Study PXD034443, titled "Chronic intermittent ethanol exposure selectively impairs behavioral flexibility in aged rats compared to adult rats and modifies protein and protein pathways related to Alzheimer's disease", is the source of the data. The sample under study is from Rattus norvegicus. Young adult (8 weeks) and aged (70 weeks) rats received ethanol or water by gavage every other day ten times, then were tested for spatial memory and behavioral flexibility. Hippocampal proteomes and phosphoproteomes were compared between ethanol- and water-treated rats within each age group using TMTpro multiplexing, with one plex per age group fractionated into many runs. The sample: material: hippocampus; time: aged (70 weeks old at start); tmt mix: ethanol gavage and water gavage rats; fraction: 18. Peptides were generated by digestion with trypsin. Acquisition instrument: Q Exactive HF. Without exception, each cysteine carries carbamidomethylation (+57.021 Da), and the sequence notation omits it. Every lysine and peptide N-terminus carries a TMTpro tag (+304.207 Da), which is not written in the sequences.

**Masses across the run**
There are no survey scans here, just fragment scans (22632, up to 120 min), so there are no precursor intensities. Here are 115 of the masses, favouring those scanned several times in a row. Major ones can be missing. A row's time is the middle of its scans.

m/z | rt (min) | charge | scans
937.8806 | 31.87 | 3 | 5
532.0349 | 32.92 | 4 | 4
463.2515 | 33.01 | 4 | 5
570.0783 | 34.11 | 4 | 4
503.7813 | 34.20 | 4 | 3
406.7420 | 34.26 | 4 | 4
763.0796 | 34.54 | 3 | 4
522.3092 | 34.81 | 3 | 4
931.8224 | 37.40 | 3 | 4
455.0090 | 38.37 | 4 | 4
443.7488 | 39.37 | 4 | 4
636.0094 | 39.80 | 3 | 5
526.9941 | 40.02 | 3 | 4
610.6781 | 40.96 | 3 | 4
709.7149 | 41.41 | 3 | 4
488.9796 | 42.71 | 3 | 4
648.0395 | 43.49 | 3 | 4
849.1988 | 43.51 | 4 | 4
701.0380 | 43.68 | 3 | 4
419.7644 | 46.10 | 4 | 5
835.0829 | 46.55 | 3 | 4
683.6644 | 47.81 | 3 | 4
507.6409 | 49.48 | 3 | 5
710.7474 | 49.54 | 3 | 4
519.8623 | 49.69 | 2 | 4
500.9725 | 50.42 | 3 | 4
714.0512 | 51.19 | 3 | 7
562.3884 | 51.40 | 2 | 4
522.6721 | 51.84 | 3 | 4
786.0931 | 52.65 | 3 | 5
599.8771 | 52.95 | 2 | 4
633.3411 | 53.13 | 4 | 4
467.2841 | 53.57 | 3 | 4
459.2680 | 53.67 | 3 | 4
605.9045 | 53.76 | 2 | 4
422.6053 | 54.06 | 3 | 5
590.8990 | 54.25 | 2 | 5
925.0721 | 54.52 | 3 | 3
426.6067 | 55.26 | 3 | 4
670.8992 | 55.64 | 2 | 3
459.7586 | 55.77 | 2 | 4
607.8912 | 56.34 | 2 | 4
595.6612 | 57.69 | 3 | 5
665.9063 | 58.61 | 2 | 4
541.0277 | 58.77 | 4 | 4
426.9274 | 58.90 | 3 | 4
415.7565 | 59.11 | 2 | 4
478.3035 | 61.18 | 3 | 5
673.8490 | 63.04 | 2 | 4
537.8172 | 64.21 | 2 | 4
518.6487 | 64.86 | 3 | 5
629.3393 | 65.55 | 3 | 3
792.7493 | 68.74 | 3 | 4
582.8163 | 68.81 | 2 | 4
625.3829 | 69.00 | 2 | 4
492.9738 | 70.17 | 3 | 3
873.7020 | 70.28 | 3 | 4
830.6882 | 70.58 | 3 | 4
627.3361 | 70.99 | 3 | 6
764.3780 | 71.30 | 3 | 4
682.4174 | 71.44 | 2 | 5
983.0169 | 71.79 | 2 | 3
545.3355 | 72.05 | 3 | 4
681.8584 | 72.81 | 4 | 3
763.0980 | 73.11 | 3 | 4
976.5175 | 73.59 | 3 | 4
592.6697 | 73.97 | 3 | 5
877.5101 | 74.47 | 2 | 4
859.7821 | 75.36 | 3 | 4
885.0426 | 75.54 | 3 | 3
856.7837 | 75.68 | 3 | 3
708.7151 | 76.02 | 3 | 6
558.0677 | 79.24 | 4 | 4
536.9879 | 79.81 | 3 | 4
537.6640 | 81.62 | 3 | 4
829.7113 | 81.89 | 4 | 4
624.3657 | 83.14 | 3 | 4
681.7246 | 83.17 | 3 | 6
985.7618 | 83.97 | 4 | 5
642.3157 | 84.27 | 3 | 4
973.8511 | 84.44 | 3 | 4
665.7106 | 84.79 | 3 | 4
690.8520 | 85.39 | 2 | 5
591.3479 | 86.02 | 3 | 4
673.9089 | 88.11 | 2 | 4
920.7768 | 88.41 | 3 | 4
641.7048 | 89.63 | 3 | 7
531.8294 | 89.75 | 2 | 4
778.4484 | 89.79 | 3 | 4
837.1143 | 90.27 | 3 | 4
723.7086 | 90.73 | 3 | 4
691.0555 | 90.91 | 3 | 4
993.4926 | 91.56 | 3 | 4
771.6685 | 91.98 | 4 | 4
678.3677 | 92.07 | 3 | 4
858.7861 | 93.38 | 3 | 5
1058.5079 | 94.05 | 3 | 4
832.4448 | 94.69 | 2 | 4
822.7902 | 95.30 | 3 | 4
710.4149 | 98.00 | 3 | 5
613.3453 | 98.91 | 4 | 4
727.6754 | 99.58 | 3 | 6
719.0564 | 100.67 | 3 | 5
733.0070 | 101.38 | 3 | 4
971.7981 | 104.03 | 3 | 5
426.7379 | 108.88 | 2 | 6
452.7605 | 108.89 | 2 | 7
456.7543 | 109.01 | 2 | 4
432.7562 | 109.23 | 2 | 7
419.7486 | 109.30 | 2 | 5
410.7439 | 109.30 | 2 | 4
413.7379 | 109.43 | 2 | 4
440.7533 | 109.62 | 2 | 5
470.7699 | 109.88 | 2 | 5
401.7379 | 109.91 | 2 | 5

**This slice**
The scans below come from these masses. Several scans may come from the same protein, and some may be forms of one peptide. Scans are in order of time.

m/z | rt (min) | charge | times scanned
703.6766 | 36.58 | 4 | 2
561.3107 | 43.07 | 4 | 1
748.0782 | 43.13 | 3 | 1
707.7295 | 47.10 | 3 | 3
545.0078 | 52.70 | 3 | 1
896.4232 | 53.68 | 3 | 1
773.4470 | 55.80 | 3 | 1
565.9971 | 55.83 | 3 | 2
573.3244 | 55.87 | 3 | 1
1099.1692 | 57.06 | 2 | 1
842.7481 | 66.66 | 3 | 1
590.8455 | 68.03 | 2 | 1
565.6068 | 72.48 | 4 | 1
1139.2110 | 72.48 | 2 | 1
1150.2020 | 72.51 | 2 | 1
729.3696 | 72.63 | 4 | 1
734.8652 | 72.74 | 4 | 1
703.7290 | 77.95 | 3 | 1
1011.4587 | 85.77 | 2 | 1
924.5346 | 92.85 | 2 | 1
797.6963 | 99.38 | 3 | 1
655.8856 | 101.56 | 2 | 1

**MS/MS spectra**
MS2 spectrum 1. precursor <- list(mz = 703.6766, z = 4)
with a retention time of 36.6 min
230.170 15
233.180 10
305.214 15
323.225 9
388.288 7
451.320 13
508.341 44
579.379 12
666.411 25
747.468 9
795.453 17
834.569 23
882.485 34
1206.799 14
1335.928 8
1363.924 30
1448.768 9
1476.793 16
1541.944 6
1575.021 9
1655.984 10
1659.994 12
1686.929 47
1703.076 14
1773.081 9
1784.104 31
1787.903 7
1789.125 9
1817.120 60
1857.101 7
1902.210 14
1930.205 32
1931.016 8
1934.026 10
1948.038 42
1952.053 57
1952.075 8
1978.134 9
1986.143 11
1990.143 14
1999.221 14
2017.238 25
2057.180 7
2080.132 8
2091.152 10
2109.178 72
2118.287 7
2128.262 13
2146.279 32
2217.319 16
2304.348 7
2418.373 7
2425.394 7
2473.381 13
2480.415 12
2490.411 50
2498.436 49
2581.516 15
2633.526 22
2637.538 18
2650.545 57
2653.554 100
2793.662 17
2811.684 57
Matched peaks: 451.320 y1 +K; 508.341 y2 +G; 666.411 y4 +AS; 795.453 y5 +E; 882.485 y6 +S; 1448.768 y11; 1978.134 y13 +PK; 834.569 b2 +PK; 1363.924 b4 +PK; 1575.021 b6 +PN; 1703.076 b7 +Q; 1817.120 b8 +N; 1930.205 b9 +L; 2017.238 b10 +S; 2146.279 b11 +E; 2217.319 b12 +A; 2304.348 b13 +S; 1999.221 b10-H2O; 2128.262 b11-H2O; 1335.928 a4; 1789.125 a8; 1902.210 a9; 2118.287 a11; 2811.684 parent; 305.214 whole tag
Best hit: PKPKPNQNLSEASGK (firm)
Source protein: Synaptopodin (Synpo, Q9Z327)

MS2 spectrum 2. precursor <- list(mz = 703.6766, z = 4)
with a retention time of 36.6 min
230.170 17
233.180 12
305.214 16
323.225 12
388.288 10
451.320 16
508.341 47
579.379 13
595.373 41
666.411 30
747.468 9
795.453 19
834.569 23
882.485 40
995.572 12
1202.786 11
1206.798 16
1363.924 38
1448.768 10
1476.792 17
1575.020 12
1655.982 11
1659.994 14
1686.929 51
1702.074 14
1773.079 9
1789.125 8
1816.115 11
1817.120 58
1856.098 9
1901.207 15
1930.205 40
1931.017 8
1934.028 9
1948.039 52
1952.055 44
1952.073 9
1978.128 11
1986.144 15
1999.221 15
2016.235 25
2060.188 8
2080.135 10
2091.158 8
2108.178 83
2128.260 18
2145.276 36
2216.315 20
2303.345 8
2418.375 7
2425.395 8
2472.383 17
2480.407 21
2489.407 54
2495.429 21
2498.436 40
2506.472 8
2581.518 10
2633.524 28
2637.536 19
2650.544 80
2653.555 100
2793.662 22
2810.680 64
Same precursor as scan 1 and at about the same time. Shared peaks include scan 1's b9, y1, y2, y4, y5, y6, y11 and y13.
Matched peaks: 451.320 y1 +K; 508.341 y2 +G; 595.373 y3 +S; 666.411 y4 +A; 795.453 y5 +E; 882.485 y6 +S; 995.572 y7 +L; 1448.768 y11; 1978.128 y13 +PK; 834.569 b2 +PK; 1363.924 b4 +PK; 1575.020 b6 +PN; 1817.120 b8 +QN; 1930.205 b9 +L; 1999.221 b10-H2O; 2128.260 b11-H2O; 1789.125 a8; 305.214 whole tag
Best hit: PKPKPNQNLSEASGK (firm)
Source protein: Synaptopodin (Synpo, Q9Z327)

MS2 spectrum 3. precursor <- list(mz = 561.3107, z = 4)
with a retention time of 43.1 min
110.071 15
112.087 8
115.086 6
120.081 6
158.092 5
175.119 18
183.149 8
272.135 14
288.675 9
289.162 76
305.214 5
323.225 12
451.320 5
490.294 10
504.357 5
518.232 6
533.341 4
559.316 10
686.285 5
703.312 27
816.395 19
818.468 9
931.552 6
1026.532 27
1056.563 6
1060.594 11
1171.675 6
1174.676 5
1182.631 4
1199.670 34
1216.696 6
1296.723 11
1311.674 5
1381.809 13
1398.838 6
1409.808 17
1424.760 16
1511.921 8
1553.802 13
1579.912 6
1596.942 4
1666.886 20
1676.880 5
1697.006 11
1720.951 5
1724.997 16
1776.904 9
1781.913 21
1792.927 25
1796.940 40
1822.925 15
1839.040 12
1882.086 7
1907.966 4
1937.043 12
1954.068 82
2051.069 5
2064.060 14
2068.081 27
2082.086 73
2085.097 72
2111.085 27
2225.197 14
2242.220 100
Matched peaks: 175.119 y1 +R; 289.162 y2 +N; 518.232 y4 +ND; 703.312 y6 +GQ; 816.395 y7 +L; 1026.532 y9 +PI; 1182.631 y10 +R; 1311.674 y11 +E; 1424.760 y12 +I; 1553.802 y13 +E; 1666.886 y14 +L; 1781.913 y15 +D; 288.675 b2(2+) +RD; 818.468 b4 +LE; 931.552 b5 +I; 1060.594 b6 +E; 1216.696 b7 +R; 1596.942 b11; 1724.997 b12 +Q; 1839.040 b13 +N; 1954.068 b14 +D; 158.092 y1-NH3; 272.135 y2-NH3; 686.285 y6-NH3; 559.316 b2-NH3; 1199.670 b7-NH3; 1296.723 b8-NH3; 1409.808 b9-NH3; 1579.912 b11-NH3; 1937.043 b14-NH3; 2051.069 b15-NH3; 1697.006 a12; 2242.220 parent; 112.087 immonium R-NH3; 305.214 whole tag
Best hit: RDLEIERPILGQNDNR (firm)
Source protein: Protein NDRG3 (Ndrg3, Q6AYR2)

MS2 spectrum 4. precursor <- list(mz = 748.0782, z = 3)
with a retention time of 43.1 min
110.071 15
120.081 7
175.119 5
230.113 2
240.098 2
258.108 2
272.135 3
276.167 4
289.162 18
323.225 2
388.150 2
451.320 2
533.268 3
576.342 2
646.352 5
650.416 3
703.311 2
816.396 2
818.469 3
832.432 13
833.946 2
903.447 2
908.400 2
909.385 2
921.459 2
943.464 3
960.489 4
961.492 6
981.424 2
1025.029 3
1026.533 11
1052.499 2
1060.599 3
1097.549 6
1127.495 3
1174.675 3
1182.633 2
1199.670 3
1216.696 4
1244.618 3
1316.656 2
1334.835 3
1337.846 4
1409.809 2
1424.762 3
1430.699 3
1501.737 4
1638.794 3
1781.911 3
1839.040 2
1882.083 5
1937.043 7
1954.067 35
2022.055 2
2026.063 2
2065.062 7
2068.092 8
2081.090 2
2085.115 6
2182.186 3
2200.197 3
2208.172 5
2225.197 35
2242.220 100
The same neutral mass as scan 3, in a different charge state and at about the same time. Recurring here: that scan's y1, y2, y6, y7, y9, y10, y12 and y15.
Matched peaks: 175.119 y1 +R; 289.162 y2 +N; 703.311 y6; 816.396 y7 +L; 1026.533 y9 +PI; 1182.633 y10 +R; 1424.762 y12 +IE; 833.946 y14(2+) +LE; 1781.911 y15 +D; 576.342 b2 +RD; 818.469 b4 +LE; 1060.599 b6 +IE; 1216.696 b7 +R; 1839.040 b13; 1954.067 b14 +D; 2068.092 b15 +N; 272.135 y2-NH3; 1199.670 b7-NH3; 1409.809 b9-NH3; 1937.043 b14-NH3; 2242.220 parent
Best hit: RDLEIERPILGQNDNR (firm)
Source protein: Protein NDRG3 (Ndrg3, Q6AYR2)

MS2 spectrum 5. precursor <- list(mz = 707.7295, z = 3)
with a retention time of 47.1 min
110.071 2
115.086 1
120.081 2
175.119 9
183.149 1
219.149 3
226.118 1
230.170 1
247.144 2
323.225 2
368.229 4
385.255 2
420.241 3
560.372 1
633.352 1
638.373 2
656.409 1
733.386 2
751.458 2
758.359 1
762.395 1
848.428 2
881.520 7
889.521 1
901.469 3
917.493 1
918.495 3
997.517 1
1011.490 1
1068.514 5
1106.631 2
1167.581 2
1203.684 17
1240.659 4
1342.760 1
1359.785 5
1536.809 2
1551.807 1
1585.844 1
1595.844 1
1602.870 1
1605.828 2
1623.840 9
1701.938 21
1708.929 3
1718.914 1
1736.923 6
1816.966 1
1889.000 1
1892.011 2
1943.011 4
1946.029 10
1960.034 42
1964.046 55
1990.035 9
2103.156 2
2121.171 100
Matched peaks: 175.119 y1 +R; 385.255 y3 +PL; 656.409 y6 +ASI; 881.520 y8 +PQ; 1106.631 y10 +PQ; 1203.684 y11 +P; 1359.785 y12 +R; 1602.870 y14 +NE; 1701.938 y15 +V; 420.241 b1 +D; 633.352 b3 +VN; 762.395 b4 +E; 918.495 b5 +R; 1240.659 b8 +PPQ; 733.386 b10(2+) +PQ; 1536.809 b11 +A; 1623.840 b12 +S; 1736.923 b13 +I; 917.493 b14(2+) +P; 368.229 y3-NH3; 1342.760 y12-NH3; 1585.844 y14-NH3; 901.469 b5-NH3; 1605.828 b12-H2O; 1718.914 b13-H2O; 1595.844 a12; 1708.929 a13; 2121.171 parent
Best hit: DVNERPPQPQASIPLR (firm)
Source protein: Chondroitin sulfate proteoglycan 4 (Cspg4, Q00657)

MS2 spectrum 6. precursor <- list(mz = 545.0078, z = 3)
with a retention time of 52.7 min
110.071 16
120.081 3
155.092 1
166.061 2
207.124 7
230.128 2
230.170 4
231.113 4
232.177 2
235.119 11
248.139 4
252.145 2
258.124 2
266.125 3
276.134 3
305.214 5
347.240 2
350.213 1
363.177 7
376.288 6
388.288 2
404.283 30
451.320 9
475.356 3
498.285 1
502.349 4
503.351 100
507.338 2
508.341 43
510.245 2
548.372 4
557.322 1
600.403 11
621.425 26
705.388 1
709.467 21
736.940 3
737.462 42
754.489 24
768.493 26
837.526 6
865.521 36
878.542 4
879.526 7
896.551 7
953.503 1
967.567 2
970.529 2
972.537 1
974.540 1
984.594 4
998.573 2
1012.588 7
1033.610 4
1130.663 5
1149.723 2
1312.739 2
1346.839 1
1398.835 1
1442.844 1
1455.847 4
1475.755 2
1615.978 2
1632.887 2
Matched peaks: 451.320 y1 +K; 508.341 y2 +G; 621.425 y3 +I; 768.493 y4 +F; 896.551 y5 +Q; 1033.610 y6 +H; 1130.663 y7 +P; 404.283 b1 +V; 503.351 b2 +V; 600.403 b3 +P; 737.462 b4 +H; 865.521 b5 +Q; 1012.588 b6 +F; 879.526 y5-NH3; 557.322 y7-NH3(2+); 498.285 b6-NH3(2+); 376.288 a1; 475.356 a2; 709.467 a4; 837.526 a5; 984.594 a6; 207.124 PH-CO internal; 235.119 PH internal; 248.139 QF-CO internal; 266.125 HQ internal; 276.134 QF internal; 363.177 PHQ internal; 510.245 PHQF internal; 110.071 immonium H; 120.081 immonium F; 305.214 whole tag
Best hit: VVPHQFIGK (firm)
Source protein: Glycerol-3-phosphate dehydrogenase [NAD(+)], cytoplasmic (Gpd1, O35077)

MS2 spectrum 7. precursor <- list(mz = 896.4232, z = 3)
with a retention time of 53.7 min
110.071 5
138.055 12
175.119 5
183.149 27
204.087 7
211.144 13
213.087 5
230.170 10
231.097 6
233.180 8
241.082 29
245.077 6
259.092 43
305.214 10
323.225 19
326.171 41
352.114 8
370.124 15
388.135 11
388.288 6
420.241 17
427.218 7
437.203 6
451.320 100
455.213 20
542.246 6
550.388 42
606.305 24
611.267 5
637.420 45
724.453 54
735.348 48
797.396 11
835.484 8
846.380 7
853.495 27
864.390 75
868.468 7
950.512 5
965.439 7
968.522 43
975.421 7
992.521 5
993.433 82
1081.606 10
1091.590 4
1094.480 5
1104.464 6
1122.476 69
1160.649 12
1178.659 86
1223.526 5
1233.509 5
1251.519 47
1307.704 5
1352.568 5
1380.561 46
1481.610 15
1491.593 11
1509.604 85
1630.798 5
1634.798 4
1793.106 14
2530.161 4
Matched peaks: 451.320 y1 +K; 550.388 y2 +V; 637.420 y3 +S; 724.453 y4 +S; 853.495 y5 +E; 968.522 y6 +D; 1081.606 y7 +L; 1178.659 y8 +P; 1307.704 y9 +E; 420.241 b1 +D; 606.305 b3 +GE; 735.348 b4 +E; 864.390 b5 +E; 993.433 b6 +E; 1122.476 b7 +E; 1251.519 b8 +E; 1380.561 b9 +E; 1509.604 b10 +E; 835.484 y5-H2O; 950.512 y6-H2O; 1160.649 y8-H2O; 846.380 b5-H2O; 975.421 b6-H2O; 1104.464 b7-H2O; 1233.509 b8-H2O; 1491.593 b10-H2O; 965.439 a6; 1094.480 a7; 1223.526 a8; 1352.568 a9; 1481.610 a10; 183.149 PL-CO internal; 211.144 PL internal; 231.097 EE-CO internal; 241.082 EE-H2O internal; 245.077 DE internal; 259.092 EE internal; 326.171 PLD internal; 370.124 EEE-H2O internal; 388.135 EEE internal; 455.213 EPLD internal; 542.246 PLDES internal; 305.214 whole tag
Best hit: DGEEEEEEEEPLDESSVK (firm)
Source protein: Beta-catenin-like protein 1 (Ctnnbl1, Q4V8K2)

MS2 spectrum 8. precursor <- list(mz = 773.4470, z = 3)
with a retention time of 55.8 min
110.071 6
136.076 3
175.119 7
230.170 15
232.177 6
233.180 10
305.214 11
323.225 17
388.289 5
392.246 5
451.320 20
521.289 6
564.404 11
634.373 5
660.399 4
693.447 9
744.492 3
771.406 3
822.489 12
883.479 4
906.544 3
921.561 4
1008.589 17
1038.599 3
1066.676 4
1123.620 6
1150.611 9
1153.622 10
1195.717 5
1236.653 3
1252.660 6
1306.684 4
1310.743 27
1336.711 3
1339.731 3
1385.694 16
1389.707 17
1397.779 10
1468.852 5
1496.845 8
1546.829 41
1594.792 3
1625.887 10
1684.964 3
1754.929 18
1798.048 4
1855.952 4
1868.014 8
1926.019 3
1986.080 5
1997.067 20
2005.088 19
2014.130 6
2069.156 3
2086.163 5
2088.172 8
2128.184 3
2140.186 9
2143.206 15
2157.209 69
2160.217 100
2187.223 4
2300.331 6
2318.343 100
Matched peaks: 451.320 y1 +K; 564.404 y2 +L; 693.447 y3 +E; 822.489 y4 +E; 921.561 y5 +V; 1008.589 y6 +S; 1123.620 y7 +D; 1252.660 y8 +E; 1684.964 y9 +K; 1798.048 y10 +L; 392.246 b1 +S; 521.289 b2 +E; 634.373 b3 +L; 1066.676 b4 +K; 1195.717 b5 +E; 1310.743 b6 +D; 1397.779 b7 +S; 1496.845 b8 +V; 1625.887 b9 +E; 1754.929 b10 +E; 1868.014 b11 +L; 1468.852 a8; 305.214 whole tag
Best hit: SELKEDSVEELK (firm)
Source protein: RNA polymerase II-associated protein 3 (Rpap3, Q68FQ7)

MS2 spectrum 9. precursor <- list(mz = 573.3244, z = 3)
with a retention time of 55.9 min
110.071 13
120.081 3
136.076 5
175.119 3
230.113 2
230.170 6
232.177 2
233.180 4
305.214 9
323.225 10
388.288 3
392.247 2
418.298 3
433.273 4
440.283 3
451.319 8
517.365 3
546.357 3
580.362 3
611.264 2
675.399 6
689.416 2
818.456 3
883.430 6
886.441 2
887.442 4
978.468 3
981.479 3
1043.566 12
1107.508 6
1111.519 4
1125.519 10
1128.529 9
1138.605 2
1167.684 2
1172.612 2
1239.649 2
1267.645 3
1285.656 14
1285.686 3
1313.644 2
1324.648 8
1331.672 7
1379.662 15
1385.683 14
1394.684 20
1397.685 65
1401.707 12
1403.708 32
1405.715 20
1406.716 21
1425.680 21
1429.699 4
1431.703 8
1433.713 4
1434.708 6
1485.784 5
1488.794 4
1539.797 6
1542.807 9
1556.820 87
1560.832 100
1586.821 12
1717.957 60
Matched peaks: 451.319 y1 +K; 580.362 y2 +E; 1043.566 y6; 1172.612 y7 +E; 1285.686 y8 +L; 433.273 b1 +Q; 546.357 b2 +L; 675.399 b3 +E; 1138.605 b7; 1267.645 b8 +E; 1239.649 a8; 1717.957 parent; 305.214 whole tag
Best hit: QLEAQLEEK + a sodium ion in place of a proton (+21.982 Da) (site open) (speculative)
Source protein: Liprin-alpha-3 (Ppfia3, Q91Z79), if the peptide is right

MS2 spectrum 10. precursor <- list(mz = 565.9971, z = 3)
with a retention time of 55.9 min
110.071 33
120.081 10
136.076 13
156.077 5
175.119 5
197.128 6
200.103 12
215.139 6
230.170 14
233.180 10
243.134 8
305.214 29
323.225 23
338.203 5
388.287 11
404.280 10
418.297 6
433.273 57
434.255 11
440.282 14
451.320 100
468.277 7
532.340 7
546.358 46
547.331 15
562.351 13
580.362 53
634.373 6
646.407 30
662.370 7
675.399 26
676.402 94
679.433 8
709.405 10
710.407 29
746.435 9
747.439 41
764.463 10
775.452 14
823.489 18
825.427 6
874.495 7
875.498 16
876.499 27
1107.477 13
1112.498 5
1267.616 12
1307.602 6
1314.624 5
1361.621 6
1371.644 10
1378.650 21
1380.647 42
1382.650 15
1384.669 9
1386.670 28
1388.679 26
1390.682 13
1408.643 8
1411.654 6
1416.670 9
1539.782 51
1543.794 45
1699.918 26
Matched peaks: 451.320 y1 +K; 580.362 y2 +E; 709.405 y3 +E; 433.273 b1 +Q; 546.358 b2 +L; 675.399 b3 +E; 746.435 b4 +A; 874.495 b5 +Q; 562.351 y2-H2O; 305.214 whole tag
Best hit: QLEAQLEEK (firm)
Source protein: Liprin-alpha-3 (Ppfia3, Q91Z79)

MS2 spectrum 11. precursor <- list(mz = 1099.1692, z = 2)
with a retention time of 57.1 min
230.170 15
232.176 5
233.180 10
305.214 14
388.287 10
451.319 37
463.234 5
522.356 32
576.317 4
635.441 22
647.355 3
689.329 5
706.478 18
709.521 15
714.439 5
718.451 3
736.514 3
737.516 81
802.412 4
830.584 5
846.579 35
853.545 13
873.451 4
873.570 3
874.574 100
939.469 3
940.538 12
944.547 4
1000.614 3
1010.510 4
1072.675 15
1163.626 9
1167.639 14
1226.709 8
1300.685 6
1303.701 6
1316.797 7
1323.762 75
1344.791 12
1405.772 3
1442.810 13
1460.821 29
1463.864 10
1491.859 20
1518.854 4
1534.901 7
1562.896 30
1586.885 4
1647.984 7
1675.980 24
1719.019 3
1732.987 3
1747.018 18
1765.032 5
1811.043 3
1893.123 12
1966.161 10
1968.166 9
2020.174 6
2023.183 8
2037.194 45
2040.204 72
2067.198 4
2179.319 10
Matched peaks: 451.319 y1 +K; 522.356 y2 +A; 635.441 y3 +L; 706.478 y4 +A; 853.545 y5 +F; 1000.614 y6 +F; 1226.709 y8 +EP; 1323.762 y9 +P; 1460.821 y10 +H; 737.516 b1 +K; 874.574 b2 +H; 1344.791 b6; 1491.859 b7 +F; 1562.896 b8 +A; 1675.980 b9 +L; 1747.018 b10 +A; 1442.810 y10-H2O; 709.521 a1; 846.579 a2; 1316.797 a6; 1463.864 a7; 1534.901 a8; 1647.984 a9; 1719.019 a10; 463.234 PFFA internal; 576.317 PFFAL internal; 647.355 PFFALA internal; 689.329 PEPFFA internal; 305.214 whole tag
Best hit: KHPEPFFALAK (firm)
Source protein: NAD-dependent protein deacetylase sirtuin-2 (Sirt2, Q5RJQ4)

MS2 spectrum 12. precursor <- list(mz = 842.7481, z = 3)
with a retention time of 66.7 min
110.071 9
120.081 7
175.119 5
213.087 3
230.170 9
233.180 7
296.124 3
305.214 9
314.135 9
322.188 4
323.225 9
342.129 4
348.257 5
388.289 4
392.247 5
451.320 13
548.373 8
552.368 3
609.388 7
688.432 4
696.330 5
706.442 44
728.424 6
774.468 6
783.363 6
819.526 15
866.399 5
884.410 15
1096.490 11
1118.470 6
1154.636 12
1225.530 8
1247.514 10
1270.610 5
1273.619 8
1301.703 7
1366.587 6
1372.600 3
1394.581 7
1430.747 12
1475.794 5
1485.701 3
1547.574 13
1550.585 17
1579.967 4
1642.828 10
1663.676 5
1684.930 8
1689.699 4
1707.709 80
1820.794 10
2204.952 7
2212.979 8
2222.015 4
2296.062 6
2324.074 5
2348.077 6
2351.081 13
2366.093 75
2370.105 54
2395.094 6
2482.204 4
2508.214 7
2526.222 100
Matched peaks: none
Best hit: no peptide assigned

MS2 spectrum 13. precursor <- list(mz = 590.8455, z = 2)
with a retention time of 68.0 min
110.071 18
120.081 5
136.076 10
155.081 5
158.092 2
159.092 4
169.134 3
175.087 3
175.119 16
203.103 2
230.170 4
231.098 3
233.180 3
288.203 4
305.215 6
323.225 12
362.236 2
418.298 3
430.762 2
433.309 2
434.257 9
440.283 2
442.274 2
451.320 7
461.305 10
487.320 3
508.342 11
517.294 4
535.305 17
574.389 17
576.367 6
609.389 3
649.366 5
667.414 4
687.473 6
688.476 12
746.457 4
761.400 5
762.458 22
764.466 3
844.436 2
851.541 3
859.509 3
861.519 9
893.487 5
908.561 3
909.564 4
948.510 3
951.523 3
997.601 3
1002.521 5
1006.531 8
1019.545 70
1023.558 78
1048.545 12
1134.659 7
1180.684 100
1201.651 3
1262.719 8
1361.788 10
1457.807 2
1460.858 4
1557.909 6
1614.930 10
Matched peaks: 175.119 y1 +R; 288.203 y2 +L; 576.367 b3 +ATV; 893.487 b5 +WM; 158.092 y1-NH3; 1180.684 parent; 159.092 immonium W; 305.215 whole tag
Best hit: ATVWMLR (good)
Source protein: a variant or close relative of Chondroitin sulfate proteoglycan 4 (Cspg4, Q00657)

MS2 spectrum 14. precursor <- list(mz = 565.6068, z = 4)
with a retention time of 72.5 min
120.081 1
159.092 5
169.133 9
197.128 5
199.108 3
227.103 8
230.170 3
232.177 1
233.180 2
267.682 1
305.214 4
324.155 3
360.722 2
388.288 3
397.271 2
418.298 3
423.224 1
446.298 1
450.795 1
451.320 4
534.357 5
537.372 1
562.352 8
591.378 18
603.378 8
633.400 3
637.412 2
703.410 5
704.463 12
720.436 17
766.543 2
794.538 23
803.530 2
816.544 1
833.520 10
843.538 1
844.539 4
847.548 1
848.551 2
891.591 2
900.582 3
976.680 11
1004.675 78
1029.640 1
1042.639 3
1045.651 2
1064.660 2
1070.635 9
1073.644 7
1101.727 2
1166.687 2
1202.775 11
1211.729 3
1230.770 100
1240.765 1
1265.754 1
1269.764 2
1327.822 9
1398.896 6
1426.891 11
Matched peaks: 451.320 y1 +K; 534.357 y2 +T[Dehydrated]; 267.682 y2(2+); 720.436 y3 +W; 360.722 y3(2+); 833.520 y4 +L; 1029.640 y6 +PV; 633.400 y11(3+); 794.538 b2 +GK; 891.591 b3 +P; 446.298 b3(2+); 1004.675 b4 +L; 1101.727 b5 +P; 1230.770 b6 +E; 1327.822 b7 +P; 1426.891 b8 +V; 703.410 y3-NH3; 766.543 a2; 976.680 a4; 1202.775 a6; 1398.896 a8; 169.133 PV-CO internal; 197.128 PV internal; 199.108 PE-CO internal; 227.103 PE internal; 324.155 PEP internal; 423.224 PEPV internal; 159.092 immonium W; 305.214 whole tag
Best hit: GKPLPEPVLWT[Dehydrated]K (good)
Source protein: Cell adhesion molecule 2 (Cadm2, Q1WIM2)

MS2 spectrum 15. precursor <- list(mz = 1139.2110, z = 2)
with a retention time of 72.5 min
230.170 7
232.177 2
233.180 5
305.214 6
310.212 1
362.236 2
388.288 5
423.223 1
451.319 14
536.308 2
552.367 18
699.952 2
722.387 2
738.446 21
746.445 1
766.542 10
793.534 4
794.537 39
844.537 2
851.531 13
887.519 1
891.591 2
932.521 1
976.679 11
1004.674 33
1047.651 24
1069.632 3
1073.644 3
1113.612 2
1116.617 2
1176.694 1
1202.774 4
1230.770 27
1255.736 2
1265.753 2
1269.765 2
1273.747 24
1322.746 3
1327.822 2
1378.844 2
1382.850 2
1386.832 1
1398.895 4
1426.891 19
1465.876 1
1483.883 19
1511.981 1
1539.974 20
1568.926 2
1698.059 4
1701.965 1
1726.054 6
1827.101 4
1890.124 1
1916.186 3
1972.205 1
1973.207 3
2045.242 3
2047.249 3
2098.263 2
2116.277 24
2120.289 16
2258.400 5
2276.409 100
Against scan 14, this peptide measures about 18.01 Da heavier. Recurring here: scan 14's b2, b3, b4, b6, b7, b8 and y1. Moved by the same mass: scan 14's y2 to 552.367, y3 to 738.446, y4 to 851.531, y6 to 1047.651.
Matched peaks: 451.319 y1 +K; 552.367 y2 +T; 738.446 y3 +W; 851.531 y4 +L; 1047.651 y6 +PV; 1176.694 y7 +E; 1273.747 y8 +P; 1386.832 y9 +L; 1483.883 y10 +P; 1916.186 y11 +K; 362.236 b1 +G; 794.537 b2 +K; 891.591 b3 +P; 1004.674 b4 +L; 1230.770 b6 +PE; 1327.822 b7 +P; 1426.891 b8 +V; 1539.974 b9 +L; 1726.054 b10 +W; 1827.101 b11 +T; 1255.736 y8-H2O; 1465.876 y10-H2O; 766.542 a2; 976.679 a4; 1202.774 a6; 1398.895 a8; 1511.981 a9; 1698.059 a10; 310.212 PVL internal; 423.223 PEPV internal; 536.308 PEPVL internal; 722.387 PEPVLW internal; 305.214 whole tag
Best hit: GKPLPEPVLWTK (firm)
Source protein: Cell adhesion molecule 2 (Cadm2, Q1WIM2)

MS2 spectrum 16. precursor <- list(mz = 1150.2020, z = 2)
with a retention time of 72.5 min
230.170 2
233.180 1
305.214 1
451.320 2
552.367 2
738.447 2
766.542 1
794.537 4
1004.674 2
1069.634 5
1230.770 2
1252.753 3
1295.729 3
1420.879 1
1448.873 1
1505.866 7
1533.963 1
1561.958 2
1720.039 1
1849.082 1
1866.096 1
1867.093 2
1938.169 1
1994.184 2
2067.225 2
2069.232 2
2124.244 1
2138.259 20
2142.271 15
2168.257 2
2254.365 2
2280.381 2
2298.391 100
Relative to scan 15, the neutral mass is about 21.98 Da heavier. Recurring here: scan 15's b2, b4, y1, y2 and y3. Shifted by that mass: scan 15's b6 to 1252.753, b8 to 1448.873, b9 to 1561.958, b11 to 1849.082, y8 to 1295.729.
Matched peaks: 451.320 y1 +K; 552.367 y2 +T; 738.447 y3 +W; 1295.729 y8; 1505.866 y10 +PL; 1938.169 y11 +K; 794.537 b2 +GK; 1004.674 b4 +PL; 1252.753 b6 +PE[Cation:Na]; 1448.873 b8 +PV; 1561.958 b9 +L; 1849.082 b11 +WT; 766.542 a2; 1420.879 a8; 1533.963 a9; 305.214 whole tag
Best hit: GKPLPEPVLWTK with a sodium ion in place of a proton (+21.982 Da); the site is not settled (good)
Source protein: Cell adhesion molecule 2 (Cadm2, Q1WIM2)

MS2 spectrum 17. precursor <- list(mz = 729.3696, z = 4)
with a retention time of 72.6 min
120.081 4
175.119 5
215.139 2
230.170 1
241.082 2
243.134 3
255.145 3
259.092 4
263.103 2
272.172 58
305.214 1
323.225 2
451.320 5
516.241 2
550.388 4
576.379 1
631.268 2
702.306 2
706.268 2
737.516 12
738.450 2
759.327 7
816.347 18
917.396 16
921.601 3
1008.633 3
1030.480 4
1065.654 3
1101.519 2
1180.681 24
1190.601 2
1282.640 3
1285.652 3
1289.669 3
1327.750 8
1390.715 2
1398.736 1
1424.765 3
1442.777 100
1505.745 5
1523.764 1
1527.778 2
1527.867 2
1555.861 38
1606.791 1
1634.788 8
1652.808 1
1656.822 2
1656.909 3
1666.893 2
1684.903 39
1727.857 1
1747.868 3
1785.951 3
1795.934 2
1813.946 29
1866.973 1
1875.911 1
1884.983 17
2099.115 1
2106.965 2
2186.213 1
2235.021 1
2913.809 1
Matched peaks: 175.119 y1 +R; 272.172 y2 +P; 516.241 y4 +ED; 631.268 y5 +D; 702.306 y6 +A; 759.327 y7 +G; 816.347 y8 +G; 917.396 y9 +T; 1030.480 y10 +L; 1101.519 y11 +A; 737.516 b1 +K; 921.601 b3 +PS; 1008.633 b4 +S; 1065.654 b5 +G; 1180.681 b6 +D; 1327.750 b7 +F; 1442.777 b8 +D; 1555.861 b9 +L; 1684.903 b10 +E; 1813.946 b11 +E; 1884.983 b12 +A; 2099.115 b14 +LT; 255.145 y2-NH3; 1424.765 b8-H2O; 1666.893 b10-H2O; 1795.934 b11-H2O; 1866.973 b12-H2O; 1527.867 a9; 1656.909 a10; 1785.951 a11; 215.139 LT internal; 241.082 EE-H2O internal; 243.134 LE internal; 259.092 EE internal; 263.103 DF internal; 120.081 immonium F; 305.214 whole tag
Best hit: KPSSGDFDLEEALTGGADEDPR (firm)
Source protein: Cd99 protein (Cd99, B4F7A5)

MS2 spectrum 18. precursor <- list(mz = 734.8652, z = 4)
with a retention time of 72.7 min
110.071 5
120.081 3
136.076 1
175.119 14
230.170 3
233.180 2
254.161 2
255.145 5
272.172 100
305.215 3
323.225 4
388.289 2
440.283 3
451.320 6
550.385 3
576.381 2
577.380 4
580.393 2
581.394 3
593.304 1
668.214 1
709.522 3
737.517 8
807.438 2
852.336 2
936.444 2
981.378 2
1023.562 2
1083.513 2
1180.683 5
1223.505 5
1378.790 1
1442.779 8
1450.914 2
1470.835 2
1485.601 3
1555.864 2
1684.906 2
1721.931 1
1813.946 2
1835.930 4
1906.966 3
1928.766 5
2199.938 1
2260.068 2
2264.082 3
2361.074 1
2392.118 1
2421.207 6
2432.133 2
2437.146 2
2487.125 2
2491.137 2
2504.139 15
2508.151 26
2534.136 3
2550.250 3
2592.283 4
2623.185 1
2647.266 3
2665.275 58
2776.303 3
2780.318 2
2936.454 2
Compared with scan 17, the neutral mass is about 21.98 Da heavier. The peaks in common include scan 17's b1, b6, b8, b9, b10, y1 and y2. Moved by the same mass: that scan's b11 to 1835.930, b12 to 1906.966.
Matched peaks: 175.119 y1 +R; 272.172 y2 +P; 2199.938 y21; 737.517 b1 +K; 1180.683 b6; 1442.779 b8 +FD; 1555.864 b9 +L; 1684.906 b10 +E; 1835.930 b11 +E[Cation:Na]; 1906.966 b12 +A; 2421.207 b18; 2550.250 b19 +E; 2665.275 b20 +D; 254.161 y2-H2O; 255.145 y2-NH3; 1083.513 y11-H2O; 2647.266 b20-H2O; 709.522 a1; 2936.454 parent; 120.081 immonium F; 305.215 whole tag
Best hit: KPSSGDFDLEEALTGGADEDPR, carrying a sodium ion in place of a proton (+21.982 Da) at an undetermined site (good)
Source protein: Cd99 protein (Cd99, B4F7A5)

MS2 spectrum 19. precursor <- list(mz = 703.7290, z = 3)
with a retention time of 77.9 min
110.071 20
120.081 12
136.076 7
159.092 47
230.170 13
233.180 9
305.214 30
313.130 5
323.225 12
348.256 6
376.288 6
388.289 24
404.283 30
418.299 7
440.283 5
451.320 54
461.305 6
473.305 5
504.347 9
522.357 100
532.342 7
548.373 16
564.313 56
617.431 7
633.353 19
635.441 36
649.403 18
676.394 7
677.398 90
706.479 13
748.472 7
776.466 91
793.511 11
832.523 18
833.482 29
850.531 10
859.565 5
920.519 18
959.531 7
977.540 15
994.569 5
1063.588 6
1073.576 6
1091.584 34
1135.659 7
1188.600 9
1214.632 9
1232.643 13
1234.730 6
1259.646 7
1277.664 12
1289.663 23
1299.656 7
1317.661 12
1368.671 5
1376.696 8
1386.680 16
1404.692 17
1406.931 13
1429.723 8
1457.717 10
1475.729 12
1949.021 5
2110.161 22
Matched peaks: 451.320 y1 +K; 522.357 y2 +A; 635.441 y3 +I; 706.479 y4 +A; 832.523 y6 +GS[Dehydrated]; 404.283 b1 +V; 564.313 b2 +C; 677.398 b3 +I; 776.466 b4 +V; 833.482 b5 +G; 920.519 b6 +S; 977.540 b7 +G; 1091.584 b8 +N; 1277.664 b9 +W; 504.347 y2-H2O; 617.431 y3-H2O; 959.531 b7-H2O; 1073.576 b8-H2O; 1259.646 b9-H2O; 1317.661 b10-NH3; 1386.680 b11-NH3; 1457.717 b12-NH3; 376.288 a1; 649.403 a3; 748.472 a4; 1063.588 a8; 313.130 WGS[Dehydrated] internal; 159.092 immonium W; 305.214 whole tag
Best hit: VCIVGSGNWGS[Dehydrated]AIAK (tentative)
Source protein: Glycerol-3-phosphate dehydrogenase [NAD(+)], cytoplasmic (Gpd1, O35077), if the peptide is right

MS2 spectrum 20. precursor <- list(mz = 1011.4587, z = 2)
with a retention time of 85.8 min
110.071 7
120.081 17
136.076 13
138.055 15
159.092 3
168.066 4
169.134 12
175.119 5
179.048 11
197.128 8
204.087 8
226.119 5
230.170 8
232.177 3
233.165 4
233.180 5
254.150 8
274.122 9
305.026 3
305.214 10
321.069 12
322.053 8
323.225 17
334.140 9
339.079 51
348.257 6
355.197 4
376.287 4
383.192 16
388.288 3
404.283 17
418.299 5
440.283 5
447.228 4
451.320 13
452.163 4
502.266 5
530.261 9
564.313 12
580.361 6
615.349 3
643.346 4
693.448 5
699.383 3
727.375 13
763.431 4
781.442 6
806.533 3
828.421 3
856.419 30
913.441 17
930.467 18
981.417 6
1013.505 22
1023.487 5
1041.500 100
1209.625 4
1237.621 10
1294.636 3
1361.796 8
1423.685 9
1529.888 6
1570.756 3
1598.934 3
Matched peaks: 179.048 y1 +C; 339.079 y2 +C; 452.163 y3 +I; 981.417 y8; 404.283 b1 +V; 564.313 b2 +C; 727.375 b3 +Y; 856.419 b4 +E; 913.441 b5 +G; 1041.500 b6 +Q; 1237.621 b8 +PV; 1294.636 b9 +G; 1423.685 b10 +E; 1570.756 b11 +F; 321.069 y2-H2O; 1023.487 b6-H2O; 376.287 a1; 699.383 a3; 828.421 a4; 1013.505 a6; 1209.625 a8; 169.134 PV-CO internal; 197.128 PV internal; 226.119 QP internal; 254.150 PVG internal; 274.122 IC internal; 334.140 GEF internal; 383.192 PVGE internal; 530.261 PVGEF internal; 643.346 PVGEFI internal; 120.081 immonium F; 136.076 immonium Y; 305.214 whole tag
Best hit: VCYEGQPVGEFICC (firm)
Source protein: Glycerol-3-phosphate dehydrogenase [NAD(+)], cytoplasmic (Gpd1, O35077)

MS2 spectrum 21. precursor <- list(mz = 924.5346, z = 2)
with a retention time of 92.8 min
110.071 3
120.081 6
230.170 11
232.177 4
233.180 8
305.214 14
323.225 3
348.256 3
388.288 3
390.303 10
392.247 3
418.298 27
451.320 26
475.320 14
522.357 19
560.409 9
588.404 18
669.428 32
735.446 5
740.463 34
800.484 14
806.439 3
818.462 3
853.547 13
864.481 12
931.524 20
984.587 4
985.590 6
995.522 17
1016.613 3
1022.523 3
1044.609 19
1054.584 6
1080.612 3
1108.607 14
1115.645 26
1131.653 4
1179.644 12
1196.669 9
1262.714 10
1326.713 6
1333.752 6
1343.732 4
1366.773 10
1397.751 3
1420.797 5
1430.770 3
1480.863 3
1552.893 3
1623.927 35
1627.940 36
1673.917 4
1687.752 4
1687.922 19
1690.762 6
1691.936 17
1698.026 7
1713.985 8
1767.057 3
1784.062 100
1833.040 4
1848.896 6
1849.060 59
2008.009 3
Matched peaks: 451.320 y1 +K; 522.357 y2 +A; 669.428 y3 +F; 740.463 y4 +A; 853.547 y5 +I; 984.587 y6 +M; 1430.770 y10; 418.298 b1 +L; 475.320 b2 +G; 588.404 b3 +L; 735.446 b4 +M[Oxidation]; 864.481 b5 +E; 995.522 b6 +M; 1108.607 b7 +I; 1179.644 b8 +A; 1326.713 b9 +F; 1397.751 b10 +A; 1196.669 y8-CH4SO; 1366.773 y10-CH4SO; 800.484 b5-CH4SO; 931.524 b6-CH4SO; 1044.609 b7-CH4SO; 1115.645 b8-CH4SO; 1262.714 b9-CH4SO; 1333.752 b10-CH4SO; 390.303 a1; 560.409 a3; 1080.612 a7; 120.081 immonium F; 305.214 whole tag
Best hit: LGLM[Oxidation]EMIAFAK (firm)
Source protein: Glycerol-3-phosphate dehydrogenase [NAD(+)], cytoplasmic (Gpd1, O35077)

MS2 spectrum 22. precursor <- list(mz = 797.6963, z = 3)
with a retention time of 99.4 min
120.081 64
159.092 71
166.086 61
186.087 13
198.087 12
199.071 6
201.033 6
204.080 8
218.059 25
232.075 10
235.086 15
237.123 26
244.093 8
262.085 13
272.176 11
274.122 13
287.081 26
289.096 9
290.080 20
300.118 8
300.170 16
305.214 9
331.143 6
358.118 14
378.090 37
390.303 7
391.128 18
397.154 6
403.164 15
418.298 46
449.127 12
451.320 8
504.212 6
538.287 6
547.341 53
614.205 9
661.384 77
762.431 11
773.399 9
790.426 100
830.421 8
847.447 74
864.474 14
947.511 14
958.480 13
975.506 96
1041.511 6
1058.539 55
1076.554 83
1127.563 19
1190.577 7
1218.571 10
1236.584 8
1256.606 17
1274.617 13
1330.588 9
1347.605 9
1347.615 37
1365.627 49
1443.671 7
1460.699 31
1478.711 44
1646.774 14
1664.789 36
Matched peaks: 166.086 y1 +F; 237.123 y2 +A; 397.154 y3 +C; 614.205 y5 +CG; 418.298 b1 +L; 547.341 b2 +E; 661.384 b3 +N; 790.426 b4 +E; 847.447 b5 +G; 975.506 b6 +Q; 1076.554 b7 +T; 1236.584 b8 +C; 1365.627 b9 +E; 1478.711 b10 +L; 1664.789 b11 +W; 773.399 b4-NH3; 830.421 b5-NH3; 958.480 b6-NH3; 1058.539 b7-H2O; 1218.571 b8-H2O; 1347.615 b9-H2O; 1460.699 b10-H2O; 1646.774 b11-H2O; 390.303 a1; 762.431 a4; 947.511 a6; 186.087 GQ internal; 204.080 CA-CO internal; 218.059 CG internal; 232.075 CA internal; 244.093 EN internal; 262.085 TC internal; 272.176 LW-CO internal; 274.122 LC internal; 289.096 GCA internal; 290.080 CE internal; 300.170 LW internal; 331.143 LCG internal; 378.090 CGC internal; 391.128 TCE internal; 403.164 CEL internal; 449.127 CGCA internal; 504.212 TCEL internal; 120.081 immonium F; 159.092 immonium W; 305.214 whole tag
Best hit: LENEGQTCELWLCGCAF (firm)
Source protein: Ganglioside-induced differentiation-associated protein 1-like 1 (Gdap1l1, B4F774)

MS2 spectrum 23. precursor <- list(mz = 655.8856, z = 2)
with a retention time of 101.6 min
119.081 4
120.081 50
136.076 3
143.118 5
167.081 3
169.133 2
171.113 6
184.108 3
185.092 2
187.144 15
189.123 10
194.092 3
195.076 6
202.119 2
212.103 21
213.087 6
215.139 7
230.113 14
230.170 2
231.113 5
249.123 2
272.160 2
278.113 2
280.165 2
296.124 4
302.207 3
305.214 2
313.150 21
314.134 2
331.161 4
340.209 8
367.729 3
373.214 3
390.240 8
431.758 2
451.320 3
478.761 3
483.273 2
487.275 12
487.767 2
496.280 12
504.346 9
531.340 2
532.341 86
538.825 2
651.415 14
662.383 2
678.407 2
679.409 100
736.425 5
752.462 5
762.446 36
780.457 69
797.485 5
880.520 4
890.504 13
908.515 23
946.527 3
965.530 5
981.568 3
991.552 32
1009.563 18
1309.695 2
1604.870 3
Matched peaks: 189.123 y2 +GL; 302.207 y3 +L; 532.341 b2 +NL; 679.409 b3 +F; 780.457 b4 +T; 908.515 b5 +Q; 1009.563 b6 +T; 171.113 y2-H2O; 662.383 b3-NH3; 762.446 b4-H2O; 890.504 b5-H2O; 991.552 b6-H2O; 504.346 a2; 651.415 a3; 752.462 a4; 880.520 a5; 981.568 a6; 187.144 TL-CO internal; 202.119 TQ-CO internal; 212.103 TQ-H2O internal; 215.139 TL internal; 230.113 TQ internal; 231.113 FT-H2O internal; 249.123 FT internal; 272.160 TLG internal; 313.150 TQT-H2O internal; 331.161 TQT internal; 120.081 immonium F; 305.214 whole tag
Best hit: NLFTQTLGL (firm)
Source protein: NAD-dependent protein deacetylase sirtuin-2 (Sirt2, Q5RJQ4)

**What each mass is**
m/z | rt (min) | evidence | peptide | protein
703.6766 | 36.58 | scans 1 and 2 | PKPKPNQNLSEASGK | Synpo
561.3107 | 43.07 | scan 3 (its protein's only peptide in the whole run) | RDLEIERPILGQNDNR | Ndrg3 (rests on one peptide)
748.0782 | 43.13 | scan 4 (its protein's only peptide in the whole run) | RDLEIERPILGQNDNR | Ndrg3 (rests on one peptide)
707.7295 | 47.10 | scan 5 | DVNERPPQPQASIPLR | Cspg4
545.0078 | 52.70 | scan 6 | VVPHQFIGK | Gpd1
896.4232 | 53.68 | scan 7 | DGEEEEEEEEPLDESSVK | Ctnnbl1
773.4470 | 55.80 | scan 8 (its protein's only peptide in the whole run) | SELKEDSVEELK | Rpap3 (rests on one peptide)
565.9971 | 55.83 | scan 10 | QLEAQLEEK | Ppfia3
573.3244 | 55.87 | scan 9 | QLEAQLEEK with a sodium ion in place of a proton (+21.982 Da) (unlocalised) (only a guess) | Ppfia3, if the peptide is right
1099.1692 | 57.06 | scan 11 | KHPEPFFALAK | Sirt2
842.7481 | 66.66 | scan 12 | not assigned | -
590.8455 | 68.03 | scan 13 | ATVWMLR | a variant or close relative of Cspg4
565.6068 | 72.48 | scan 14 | GKPLPEPVLWT[Dehydrated]K | Cadm2
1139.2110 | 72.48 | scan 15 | GKPLPEPVLWTK | Cadm2
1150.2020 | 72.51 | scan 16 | GKPLPEPVLWTK and a sodium ion in place of a proton (+21.982 Da), position not fixed by the fragments | Cadm2
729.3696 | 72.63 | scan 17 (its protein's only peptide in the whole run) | KPSSGDFDLEEALTGGADEDPR | Cd99 (rests on one peptide)
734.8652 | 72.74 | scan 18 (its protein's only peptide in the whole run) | KPSSGDFDLEEALTGGADEDPR and a sodium ion in place of a proton (+21.982 Da), position not fixed by the fragments | Cd99 (rests on one peptide)
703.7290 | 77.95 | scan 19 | VCIVGSGNWGS[Dehydrated]AIAK (only a guess) | Gpd1, if the peptide is right
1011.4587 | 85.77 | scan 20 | VCYEGQPVGEFICC | Gpd1
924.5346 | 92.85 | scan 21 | LGLM[Oxidation]EMIAFAK | Gpd1
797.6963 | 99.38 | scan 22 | LENEGQTCELWLCGCAF | Gdap1l1
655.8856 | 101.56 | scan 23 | NLFTQTLGL | Sirt2

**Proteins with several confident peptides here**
- Scans 5 and 13: 2 peptides of Chondroitin sulfate proteoglycan 4 (Cspg4, Q00657) or of its close relatives.
- Scans 6, 20 and 21: 3 peptides of Glycerol-3-phosphate dehydrogenase [NAD(+)], cytoplasmic (Gpd1, O35077). These scans cover residues 92-100, 230-240 and 328-341 of its 349 residues. Scan 19 may belong here too.
- Scans 11 and 23: 2 peptides of NAD-dependent protein deacetylase sirtuin-2 (Sirt2, Q5RJQ4). These scans cover residues 6-14 and 89-99 of its 350 residues.